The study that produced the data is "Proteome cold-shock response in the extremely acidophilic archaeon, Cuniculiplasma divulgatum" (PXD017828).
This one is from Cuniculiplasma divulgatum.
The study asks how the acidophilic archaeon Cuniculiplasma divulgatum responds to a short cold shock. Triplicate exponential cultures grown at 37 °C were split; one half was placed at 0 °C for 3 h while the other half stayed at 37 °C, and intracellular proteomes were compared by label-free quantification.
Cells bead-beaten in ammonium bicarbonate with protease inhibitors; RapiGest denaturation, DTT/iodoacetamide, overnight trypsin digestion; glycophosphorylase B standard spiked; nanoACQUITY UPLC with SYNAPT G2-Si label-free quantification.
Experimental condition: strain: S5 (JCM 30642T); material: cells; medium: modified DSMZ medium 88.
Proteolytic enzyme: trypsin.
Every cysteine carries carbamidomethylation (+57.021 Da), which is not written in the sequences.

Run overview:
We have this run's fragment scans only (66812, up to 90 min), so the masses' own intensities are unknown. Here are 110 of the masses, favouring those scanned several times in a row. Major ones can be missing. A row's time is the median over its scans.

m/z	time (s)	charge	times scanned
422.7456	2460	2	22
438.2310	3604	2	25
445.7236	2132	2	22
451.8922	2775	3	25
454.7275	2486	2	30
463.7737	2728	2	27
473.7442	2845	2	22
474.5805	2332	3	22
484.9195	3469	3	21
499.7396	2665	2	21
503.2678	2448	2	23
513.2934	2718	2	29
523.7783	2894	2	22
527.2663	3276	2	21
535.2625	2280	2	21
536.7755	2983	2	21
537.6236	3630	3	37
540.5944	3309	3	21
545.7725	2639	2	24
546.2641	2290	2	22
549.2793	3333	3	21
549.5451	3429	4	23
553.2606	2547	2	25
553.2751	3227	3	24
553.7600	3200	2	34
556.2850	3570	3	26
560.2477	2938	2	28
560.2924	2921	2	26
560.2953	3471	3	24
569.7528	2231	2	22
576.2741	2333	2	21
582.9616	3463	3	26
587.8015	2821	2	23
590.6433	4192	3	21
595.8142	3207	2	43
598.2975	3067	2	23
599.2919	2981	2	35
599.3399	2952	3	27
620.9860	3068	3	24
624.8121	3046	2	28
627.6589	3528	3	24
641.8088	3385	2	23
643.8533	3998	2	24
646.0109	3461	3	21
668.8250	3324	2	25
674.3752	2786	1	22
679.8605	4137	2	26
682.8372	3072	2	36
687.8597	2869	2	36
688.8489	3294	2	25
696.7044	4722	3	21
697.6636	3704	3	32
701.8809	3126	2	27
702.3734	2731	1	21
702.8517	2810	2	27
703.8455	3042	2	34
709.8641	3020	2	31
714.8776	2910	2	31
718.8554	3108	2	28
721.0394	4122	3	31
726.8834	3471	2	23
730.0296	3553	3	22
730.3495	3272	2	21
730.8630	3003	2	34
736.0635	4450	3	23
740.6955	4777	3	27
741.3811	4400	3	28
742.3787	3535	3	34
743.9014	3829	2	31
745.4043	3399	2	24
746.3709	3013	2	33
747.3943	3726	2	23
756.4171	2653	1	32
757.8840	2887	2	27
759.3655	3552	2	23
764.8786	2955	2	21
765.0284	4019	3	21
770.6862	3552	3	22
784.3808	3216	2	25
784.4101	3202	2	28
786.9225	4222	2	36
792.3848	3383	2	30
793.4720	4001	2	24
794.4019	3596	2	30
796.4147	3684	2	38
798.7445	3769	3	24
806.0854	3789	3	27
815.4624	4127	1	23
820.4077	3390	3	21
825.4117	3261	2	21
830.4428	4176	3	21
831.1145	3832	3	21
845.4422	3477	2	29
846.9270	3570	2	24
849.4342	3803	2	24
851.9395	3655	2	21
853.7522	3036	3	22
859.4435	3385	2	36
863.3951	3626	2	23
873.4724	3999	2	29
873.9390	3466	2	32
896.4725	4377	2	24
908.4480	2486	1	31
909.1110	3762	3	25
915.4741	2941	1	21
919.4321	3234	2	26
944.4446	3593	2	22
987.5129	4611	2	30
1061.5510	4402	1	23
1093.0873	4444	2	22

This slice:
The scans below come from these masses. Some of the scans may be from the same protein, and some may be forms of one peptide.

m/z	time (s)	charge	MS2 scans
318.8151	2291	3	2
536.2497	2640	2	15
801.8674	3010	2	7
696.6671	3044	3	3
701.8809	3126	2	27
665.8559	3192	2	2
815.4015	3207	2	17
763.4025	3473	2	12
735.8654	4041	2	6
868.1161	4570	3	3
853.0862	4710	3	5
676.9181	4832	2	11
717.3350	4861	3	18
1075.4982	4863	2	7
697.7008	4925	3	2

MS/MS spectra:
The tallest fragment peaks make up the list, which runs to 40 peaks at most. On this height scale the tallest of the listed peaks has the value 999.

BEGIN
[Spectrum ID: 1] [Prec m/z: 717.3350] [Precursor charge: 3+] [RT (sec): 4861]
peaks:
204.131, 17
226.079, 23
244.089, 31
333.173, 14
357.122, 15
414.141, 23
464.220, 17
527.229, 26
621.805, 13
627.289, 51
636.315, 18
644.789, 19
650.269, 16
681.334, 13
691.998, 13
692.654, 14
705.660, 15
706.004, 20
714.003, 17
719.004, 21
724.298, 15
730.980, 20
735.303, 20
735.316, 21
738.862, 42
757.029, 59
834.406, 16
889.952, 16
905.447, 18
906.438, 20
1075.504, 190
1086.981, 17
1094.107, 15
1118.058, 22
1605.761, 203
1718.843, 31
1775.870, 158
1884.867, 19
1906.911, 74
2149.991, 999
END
Top candidate: ENMGIESFSHLAQELMEGK, 99%
Peak annotations:
| m/z | ion |
|---|---|
| 204.131 | y2 +GK |
| 333.173 | y3 +E |
| 464.220 | y4 +M |
| 834.406 | y7 +QEL |
| 905.447 | y8 +A |
| 621.805 | y11^2+ +SHL |
| 738.862 | y13^2+ +SF |
| 1605.761 | y14 +E |
| 1718.843 | y15 +I |
| 1775.870 | y16 +G |
| 1906.911 | y17 +M |
| 244.089 | b2 +EN |
| 226.079 | b2-18 |
| 357.122 | b3-18 |
| 414.141 | b4-18 |
| 527.229 | b5-18 |
| 1075.504 | precursor^2+ |
| 2149.991 | precursor |

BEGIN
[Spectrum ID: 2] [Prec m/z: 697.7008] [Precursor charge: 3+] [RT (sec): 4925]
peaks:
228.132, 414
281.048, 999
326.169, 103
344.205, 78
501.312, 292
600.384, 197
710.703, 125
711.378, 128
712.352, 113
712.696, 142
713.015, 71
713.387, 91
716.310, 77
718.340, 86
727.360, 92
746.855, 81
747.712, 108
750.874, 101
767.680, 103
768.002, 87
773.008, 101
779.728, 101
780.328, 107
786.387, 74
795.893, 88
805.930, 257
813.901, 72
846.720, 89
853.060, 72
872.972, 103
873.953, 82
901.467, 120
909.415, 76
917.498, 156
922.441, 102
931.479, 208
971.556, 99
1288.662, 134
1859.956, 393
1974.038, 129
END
Top candidate: YMISNGINNLEELVGVAVR, 60%
Peak annotations:
| m/z | ion |
|---|---|
| 501.312 | y5 |
| 600.384 | y6 +V |
| 971.556 | y9 +EEL |

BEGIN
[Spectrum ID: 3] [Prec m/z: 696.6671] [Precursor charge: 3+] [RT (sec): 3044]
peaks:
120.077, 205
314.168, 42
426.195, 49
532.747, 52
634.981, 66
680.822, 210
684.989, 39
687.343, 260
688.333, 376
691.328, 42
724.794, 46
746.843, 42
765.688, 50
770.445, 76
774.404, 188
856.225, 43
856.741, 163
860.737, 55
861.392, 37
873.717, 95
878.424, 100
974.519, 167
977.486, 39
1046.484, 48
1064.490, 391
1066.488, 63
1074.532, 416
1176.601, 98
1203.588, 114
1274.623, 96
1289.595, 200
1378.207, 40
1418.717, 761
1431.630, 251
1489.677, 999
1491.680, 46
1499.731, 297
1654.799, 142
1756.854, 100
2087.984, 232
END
Top candidate: unknown

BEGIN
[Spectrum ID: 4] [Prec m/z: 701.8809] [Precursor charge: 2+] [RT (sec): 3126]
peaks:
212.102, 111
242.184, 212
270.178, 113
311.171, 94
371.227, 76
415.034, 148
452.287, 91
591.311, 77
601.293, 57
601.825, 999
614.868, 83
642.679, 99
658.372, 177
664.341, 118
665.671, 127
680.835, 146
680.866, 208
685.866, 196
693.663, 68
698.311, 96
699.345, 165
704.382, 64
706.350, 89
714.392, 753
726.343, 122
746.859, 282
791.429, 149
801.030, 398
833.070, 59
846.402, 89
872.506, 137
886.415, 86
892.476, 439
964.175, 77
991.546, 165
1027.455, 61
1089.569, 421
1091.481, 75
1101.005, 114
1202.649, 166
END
Top candidate: LSPNVTSISEISR, 99%
Peak annotations:
| m/z | ion |
|---|---|
| 591.311 | y5 |
| 791.429 | y7 +SI |
| 892.476 | y8 +T |
| 991.546 | y9 +V |
| 1202.649 | y11 +PN |
| 601.825 | y11^2+ |
| 311.171 | PNV internal |

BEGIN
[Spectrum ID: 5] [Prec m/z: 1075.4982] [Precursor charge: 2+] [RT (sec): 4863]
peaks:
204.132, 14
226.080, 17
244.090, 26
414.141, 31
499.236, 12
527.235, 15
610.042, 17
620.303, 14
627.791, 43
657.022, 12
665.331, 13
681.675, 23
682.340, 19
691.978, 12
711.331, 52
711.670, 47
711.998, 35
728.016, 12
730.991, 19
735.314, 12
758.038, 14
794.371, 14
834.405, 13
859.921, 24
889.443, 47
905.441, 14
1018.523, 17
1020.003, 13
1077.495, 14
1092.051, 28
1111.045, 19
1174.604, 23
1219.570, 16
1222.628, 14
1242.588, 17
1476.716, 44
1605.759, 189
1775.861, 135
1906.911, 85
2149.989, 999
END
The same neutral mass as scan 1, in a different charge state and at about the same time. The peaks in common include that scan's b2, y2, y7, y8, y14, y16 and y17.
Top candidate: ENMGIESFSHLAQELMEGK, 99%
Peak annotations:
| m/z | ion |
|---|---|
| 204.132 | y2 +GK |
| 834.405 | y7 |
| 905.441 | y8 +A |
| 1018.523 | y9 +L |
| 1476.716 | y13 |
| 1605.759 | y14 +E |
| 859.921 | y15^2+ +I |
| 1775.861 | y16 +G |
| 1906.911 | y17 +M |
| 244.090 | b2 +EN |
| 794.371 | y14-18^2+ |
| 226.080 | b2-18 |
| 414.141 | b4-18 |
| 527.235 | b5-18 |
| 2149.989 | precursor |

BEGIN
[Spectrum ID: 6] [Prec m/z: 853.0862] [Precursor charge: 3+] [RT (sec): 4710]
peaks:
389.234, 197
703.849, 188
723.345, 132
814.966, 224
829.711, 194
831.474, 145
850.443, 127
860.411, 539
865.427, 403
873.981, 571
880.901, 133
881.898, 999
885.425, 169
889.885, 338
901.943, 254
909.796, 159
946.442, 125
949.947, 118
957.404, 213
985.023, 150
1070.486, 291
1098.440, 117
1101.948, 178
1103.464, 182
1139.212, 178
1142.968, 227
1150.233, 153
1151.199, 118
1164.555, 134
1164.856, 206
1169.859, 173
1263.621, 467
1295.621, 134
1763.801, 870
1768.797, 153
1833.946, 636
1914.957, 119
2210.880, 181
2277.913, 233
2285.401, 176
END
Top candidate: TGGVSFESPAILASGILDENGYTMK, 60%
Peak annotations:
| m/z | ion |
|---|---|
| 957.404 | y8 |
| 1070.486 | y9 +L |

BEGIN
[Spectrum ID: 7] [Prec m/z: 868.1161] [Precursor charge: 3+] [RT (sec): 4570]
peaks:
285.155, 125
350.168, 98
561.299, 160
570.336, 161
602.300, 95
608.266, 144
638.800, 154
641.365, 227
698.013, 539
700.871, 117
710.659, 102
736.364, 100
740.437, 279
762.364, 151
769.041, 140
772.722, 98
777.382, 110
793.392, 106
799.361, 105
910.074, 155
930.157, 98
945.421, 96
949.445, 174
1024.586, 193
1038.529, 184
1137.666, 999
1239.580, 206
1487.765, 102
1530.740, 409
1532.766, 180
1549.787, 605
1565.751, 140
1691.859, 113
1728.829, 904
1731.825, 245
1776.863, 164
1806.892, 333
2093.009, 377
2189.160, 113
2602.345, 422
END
Top candidate: no peptide assigned

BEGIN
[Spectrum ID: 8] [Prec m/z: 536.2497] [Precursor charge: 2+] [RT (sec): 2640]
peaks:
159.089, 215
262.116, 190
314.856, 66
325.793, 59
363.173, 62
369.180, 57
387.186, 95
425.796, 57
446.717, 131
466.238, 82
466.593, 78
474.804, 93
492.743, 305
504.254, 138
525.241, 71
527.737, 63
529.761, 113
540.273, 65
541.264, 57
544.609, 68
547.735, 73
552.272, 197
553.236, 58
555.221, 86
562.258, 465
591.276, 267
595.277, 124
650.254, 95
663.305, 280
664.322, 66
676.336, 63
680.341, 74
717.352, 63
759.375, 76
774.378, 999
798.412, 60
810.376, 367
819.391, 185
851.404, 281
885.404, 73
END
Top candidate: FNFTGGSEGR, 90%
Peak annotations:
| m/z | ion |
|---|---|
| 562.258 | y6 |
| 663.305 | y7 +T |
| 810.376 | y8 +F |
| 262.116 | b2 +FN |
| 527.737 | precursor-17^2+ |

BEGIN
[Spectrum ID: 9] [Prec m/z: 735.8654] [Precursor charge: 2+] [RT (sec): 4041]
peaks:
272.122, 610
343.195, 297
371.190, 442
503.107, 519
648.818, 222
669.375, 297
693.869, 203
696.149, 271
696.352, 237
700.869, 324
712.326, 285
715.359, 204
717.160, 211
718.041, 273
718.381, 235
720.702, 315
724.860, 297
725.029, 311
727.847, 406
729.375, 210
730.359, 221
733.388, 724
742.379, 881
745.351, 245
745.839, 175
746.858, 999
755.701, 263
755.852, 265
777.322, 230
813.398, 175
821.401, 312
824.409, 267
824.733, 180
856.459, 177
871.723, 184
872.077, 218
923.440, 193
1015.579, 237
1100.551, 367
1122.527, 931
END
Top candidate: no confident match

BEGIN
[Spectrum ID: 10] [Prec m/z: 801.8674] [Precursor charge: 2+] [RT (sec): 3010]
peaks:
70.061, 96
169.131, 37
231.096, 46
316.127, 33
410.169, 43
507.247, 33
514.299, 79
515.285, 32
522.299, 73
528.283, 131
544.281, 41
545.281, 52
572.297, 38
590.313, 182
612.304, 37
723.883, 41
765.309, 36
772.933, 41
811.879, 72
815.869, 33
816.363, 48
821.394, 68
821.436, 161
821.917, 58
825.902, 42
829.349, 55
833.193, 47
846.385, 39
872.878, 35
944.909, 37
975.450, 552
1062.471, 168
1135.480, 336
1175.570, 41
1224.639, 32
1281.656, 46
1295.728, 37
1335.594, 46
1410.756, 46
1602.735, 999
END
Top candidate: YTYISEEAENDIR, 90%
Peak annotations:
| m/z | ion |
|---|---|
| 846.385 | y7 |
| 975.450 | y8 +E |
| 1062.471 | y9 +S |
| 1175.570 | y10 +I |
| 410.169 | b3-18 |
| 1602.735 | precursor |

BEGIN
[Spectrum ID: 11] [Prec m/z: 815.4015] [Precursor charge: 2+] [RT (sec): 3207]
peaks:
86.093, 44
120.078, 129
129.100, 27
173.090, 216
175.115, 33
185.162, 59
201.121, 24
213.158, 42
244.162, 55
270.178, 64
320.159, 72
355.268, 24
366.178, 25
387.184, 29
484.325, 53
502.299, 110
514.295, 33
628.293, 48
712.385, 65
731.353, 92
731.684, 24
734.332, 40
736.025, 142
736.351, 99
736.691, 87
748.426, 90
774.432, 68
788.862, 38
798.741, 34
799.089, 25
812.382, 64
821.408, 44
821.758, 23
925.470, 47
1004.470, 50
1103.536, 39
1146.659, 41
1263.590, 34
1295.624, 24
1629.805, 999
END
Top candidate: NPSELEILGDGTQEK, 60%
Peak annotations:
| m/z | ion |
|---|---|
| 734.332 | y7 |
| 387.184 | y3-17 |
| 1629.805 | precursor |

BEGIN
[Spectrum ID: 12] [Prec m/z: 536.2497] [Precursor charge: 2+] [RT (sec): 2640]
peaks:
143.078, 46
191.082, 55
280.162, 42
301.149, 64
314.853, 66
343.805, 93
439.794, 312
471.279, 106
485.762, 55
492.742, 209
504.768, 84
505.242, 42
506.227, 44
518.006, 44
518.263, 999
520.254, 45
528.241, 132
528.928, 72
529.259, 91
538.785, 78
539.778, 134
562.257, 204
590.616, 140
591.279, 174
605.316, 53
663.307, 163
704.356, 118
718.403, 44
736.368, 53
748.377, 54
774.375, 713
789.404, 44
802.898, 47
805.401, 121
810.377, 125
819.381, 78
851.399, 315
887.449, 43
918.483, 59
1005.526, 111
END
Same precursor as scan 8 and at about the same time. Shared peaks include scan 8's y6, y7 and y8.
Top candidate: FNFTGGSEGR, 90%
Peak annotations:
| m/z | ion |
|---|---|
| 505.242 | y5 |
| 562.257 | y6 +G |
| 663.307 | y7 +T |
| 810.377 | y8 +F |

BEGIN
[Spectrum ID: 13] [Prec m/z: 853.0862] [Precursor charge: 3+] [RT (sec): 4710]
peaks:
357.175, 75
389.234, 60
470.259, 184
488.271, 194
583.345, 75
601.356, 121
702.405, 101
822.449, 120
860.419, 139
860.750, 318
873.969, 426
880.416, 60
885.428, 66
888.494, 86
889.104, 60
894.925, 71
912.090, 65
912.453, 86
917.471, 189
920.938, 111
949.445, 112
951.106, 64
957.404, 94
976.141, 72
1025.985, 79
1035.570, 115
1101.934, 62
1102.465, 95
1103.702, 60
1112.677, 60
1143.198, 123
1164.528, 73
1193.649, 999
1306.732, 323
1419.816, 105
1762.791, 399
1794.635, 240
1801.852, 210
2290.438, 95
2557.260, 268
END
Top candidate: TGGVSFESPAILASGILDENGYTMK, 60%
Peak annotations:
| m/z | ion |
|---|---|
| 357.175 | y6^2+ |
| 957.404 | y8 +DE |
| 2557.260 | precursor |

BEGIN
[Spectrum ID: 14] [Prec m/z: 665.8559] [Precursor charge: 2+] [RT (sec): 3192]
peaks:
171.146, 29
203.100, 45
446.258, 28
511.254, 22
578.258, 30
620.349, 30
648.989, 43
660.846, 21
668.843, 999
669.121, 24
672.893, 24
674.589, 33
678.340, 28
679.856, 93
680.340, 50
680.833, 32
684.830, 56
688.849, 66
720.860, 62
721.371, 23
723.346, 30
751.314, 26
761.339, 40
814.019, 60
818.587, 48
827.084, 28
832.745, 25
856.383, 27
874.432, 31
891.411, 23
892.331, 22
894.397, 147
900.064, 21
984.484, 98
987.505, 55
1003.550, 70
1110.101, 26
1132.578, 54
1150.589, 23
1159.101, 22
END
Top candidate: VVEDEIEAVSLK, 90%
Peak annotations:
| m/z | ion |
|---|---|
| 1003.550 | y9 |
| 1132.578 | y10 +E |
| 984.484 | b9 |

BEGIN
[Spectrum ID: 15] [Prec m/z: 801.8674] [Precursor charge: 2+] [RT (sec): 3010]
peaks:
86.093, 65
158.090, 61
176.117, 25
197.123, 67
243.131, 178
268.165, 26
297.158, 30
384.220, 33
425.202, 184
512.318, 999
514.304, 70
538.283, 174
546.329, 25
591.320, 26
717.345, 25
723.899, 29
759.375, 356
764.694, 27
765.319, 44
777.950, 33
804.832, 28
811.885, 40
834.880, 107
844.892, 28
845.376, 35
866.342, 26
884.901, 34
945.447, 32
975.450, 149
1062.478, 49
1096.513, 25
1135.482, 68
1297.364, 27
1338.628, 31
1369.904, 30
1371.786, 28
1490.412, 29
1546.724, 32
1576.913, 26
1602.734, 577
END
Top candidate: YTYISEEAENDIR, 90%
Peak annotations:
| m/z | ion |
|---|---|
| 717.345 | y6 |
| 975.450 | y8 +EE |
| 1062.478 | y9 +S |
| 1338.628 | y11 +YI |
| 158.090 | y1-17 |
| 1602.734 | precursor |

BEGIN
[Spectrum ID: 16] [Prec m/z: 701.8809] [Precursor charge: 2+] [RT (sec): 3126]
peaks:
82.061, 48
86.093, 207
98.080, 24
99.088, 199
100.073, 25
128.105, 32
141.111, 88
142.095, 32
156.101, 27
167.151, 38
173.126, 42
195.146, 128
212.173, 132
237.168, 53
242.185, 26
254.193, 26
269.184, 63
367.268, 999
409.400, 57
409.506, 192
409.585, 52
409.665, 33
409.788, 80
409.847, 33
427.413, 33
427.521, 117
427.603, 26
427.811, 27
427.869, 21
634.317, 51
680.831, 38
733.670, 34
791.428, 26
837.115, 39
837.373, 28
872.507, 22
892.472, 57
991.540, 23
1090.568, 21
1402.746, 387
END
The same precursor as scan 4 and at about the same time. Shared peaks include scan 4's y7, y8 and y9.
Top candidate: LSPNVTSISEISR, 90%
Peak annotations:
| m/z | ion |
|---|---|
| 791.428 | y7 |
| 892.472 | y8 +T |
| 991.540 | y9 +V |
| 173.126 | a2 |
| 1402.746 | precursor |

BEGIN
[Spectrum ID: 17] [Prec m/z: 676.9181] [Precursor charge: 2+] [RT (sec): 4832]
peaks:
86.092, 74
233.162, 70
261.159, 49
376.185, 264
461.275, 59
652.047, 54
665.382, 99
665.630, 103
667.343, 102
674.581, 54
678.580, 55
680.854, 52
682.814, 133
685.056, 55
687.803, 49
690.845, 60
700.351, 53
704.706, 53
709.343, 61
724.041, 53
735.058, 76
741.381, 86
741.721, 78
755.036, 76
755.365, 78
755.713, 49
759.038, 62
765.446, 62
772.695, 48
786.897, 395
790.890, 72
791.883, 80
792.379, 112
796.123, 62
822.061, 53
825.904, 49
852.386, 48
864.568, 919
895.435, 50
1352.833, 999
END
Top candidate: FLDIPGIIPVLR, 90%
Peak annotations:
| m/z | ion |
|---|---|
| 864.568 | y8 |
| 261.159 | b2 +FL |
| 376.185 | b3 +D |
| 233.162 | a2 |
| 1352.833 | precursor |

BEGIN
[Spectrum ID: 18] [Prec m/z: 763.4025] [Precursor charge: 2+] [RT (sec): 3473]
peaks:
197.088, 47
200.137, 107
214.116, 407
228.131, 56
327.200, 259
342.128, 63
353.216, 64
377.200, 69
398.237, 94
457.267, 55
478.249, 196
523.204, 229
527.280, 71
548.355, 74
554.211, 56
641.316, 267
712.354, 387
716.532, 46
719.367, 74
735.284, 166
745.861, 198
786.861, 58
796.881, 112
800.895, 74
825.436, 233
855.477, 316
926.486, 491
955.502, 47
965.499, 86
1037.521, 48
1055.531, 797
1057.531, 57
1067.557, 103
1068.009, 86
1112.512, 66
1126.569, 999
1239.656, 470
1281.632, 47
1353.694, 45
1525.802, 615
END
Top candidate: unknown

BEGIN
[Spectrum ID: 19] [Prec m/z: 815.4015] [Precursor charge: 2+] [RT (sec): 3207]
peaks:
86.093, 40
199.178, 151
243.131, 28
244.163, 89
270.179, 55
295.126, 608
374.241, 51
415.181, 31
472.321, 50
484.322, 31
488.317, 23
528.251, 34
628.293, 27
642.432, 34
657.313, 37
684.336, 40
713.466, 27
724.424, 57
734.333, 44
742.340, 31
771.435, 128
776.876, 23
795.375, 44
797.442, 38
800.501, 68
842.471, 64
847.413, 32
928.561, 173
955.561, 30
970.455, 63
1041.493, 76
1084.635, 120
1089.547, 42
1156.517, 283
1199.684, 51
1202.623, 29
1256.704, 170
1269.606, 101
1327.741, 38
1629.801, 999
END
Top candidate: NPSELEILGDGTQEK, 90%
Peak annotations:
| m/z | ion |
|---|---|
| 734.333 | y7 |
| 847.413 | y8 +L |
| 1089.547 | y10 +EI |
| 1202.623 | y11 +L |
| 1629.801 | precursor |

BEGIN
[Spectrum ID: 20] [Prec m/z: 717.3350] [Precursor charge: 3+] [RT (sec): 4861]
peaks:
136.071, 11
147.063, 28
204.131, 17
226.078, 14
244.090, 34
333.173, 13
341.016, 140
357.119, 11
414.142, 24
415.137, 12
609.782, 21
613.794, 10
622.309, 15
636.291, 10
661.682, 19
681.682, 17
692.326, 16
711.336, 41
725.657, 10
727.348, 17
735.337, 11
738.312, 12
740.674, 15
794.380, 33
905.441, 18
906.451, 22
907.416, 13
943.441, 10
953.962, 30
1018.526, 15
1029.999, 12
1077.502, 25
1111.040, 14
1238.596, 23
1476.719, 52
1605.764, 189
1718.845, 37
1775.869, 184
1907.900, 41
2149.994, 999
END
The same precursor as scan 1 and at about the same time. The peaks in common include scan 1's b2, y8, y14, y15 and y16.
Top candidate: ENMGIESFSHLAQELMEGK, 99%
Peak annotations:
| m/z | ion |
|---|---|
| 905.441 | y8 |
| 1018.526 | y9 +L |
| 1476.719 | y13 |
| 1605.764 | y14 +E |
| 1718.845 | y15 +I |
| 1775.869 | y16 +G |
| 953.962 | y17^2+ +M |
| 244.090 | b2 +EN |
| 794.380 | y14-18^2+ |
| 414.142 | b4-18 |
| 711.336 | precursor-18^3+ |
| 2149.994 | precursor |

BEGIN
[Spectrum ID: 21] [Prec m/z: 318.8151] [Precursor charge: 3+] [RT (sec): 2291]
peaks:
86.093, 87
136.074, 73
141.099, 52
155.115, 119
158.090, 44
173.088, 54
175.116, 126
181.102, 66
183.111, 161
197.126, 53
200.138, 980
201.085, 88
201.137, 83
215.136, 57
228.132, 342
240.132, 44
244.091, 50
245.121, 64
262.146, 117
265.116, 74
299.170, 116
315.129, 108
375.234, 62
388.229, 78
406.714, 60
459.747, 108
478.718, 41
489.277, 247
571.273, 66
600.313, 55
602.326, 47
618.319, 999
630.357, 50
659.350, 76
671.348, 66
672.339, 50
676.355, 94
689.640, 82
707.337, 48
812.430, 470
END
Top candidate: no confident match

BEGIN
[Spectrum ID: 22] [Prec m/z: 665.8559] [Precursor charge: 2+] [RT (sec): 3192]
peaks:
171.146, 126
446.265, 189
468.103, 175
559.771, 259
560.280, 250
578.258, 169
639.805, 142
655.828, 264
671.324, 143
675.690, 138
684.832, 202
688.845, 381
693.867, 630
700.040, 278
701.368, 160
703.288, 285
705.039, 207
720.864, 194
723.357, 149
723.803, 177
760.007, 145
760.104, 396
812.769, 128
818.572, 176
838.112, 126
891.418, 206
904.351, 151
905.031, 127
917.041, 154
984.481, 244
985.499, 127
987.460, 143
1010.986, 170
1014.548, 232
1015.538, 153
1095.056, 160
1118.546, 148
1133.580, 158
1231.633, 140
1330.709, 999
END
Top candidate: VVEDEIEAVSLK, 60%
Peak annotations:
| m/z | ion |
|---|---|
| 1231.633 | y11 |
| 984.481 | b9 |
| 171.146 | a2 |
| 1330.709 | precursor |

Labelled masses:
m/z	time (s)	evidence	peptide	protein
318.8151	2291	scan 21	unassigned	-
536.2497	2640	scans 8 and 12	FNFTGGSEGR	Nucleoside-diphosphate-sugar epimerase (A0A1N5S270)
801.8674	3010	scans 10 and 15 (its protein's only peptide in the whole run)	YTYISEEAENDIR	DUF1015 domain-containing protein (A0A1N5TFT4) (rests on one peptide)
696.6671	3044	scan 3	unassigned	-
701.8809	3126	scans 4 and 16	LSPNVTSISEISR	pyrD
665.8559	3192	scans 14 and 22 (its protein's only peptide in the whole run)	VVEDEIEAVSLK	Putative esterase (A0A1N5UHK4) (rests on one peptide)
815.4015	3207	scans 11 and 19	NPSELEILGDGTQEK	Nucleoside-diphosphate-sugar epimerase (A0A1N5S270)
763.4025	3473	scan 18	unassigned	-
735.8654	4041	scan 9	unassigned	-
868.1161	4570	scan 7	unassigned	-
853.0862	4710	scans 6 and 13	TGGVSFESPAILASGILDENGYTMK (uncertain)	pyrD, if the peptide is right
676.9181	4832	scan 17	FLDIPGIIPVLR	rpl30
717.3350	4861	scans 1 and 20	ENMGIESFSHLAQELMEGK	rpl30
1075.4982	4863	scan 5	ENMGIESFSHLAQELMEGK	rpl30
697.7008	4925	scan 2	YMISNGINNLEELVGVAVR (uncertain)	pyrD, if the peptide is right

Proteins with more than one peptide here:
- Scans 1, 5, 17 and 20: 2 peptides of Large ribosomal subunit protein uL30 (rpl30, A0A1N5VX48). These scans cover residues 85-103 and 106-117 of its 163 residues.
- Scans 8, 12 and 19: 2 peptides of Nucleoside-diphosphate-sugar epimerase (CPM_0046, A0A1N5S270). These scans cover residues 198-212 and 265-274 of its 317 residues. Scan 11 may belong here too.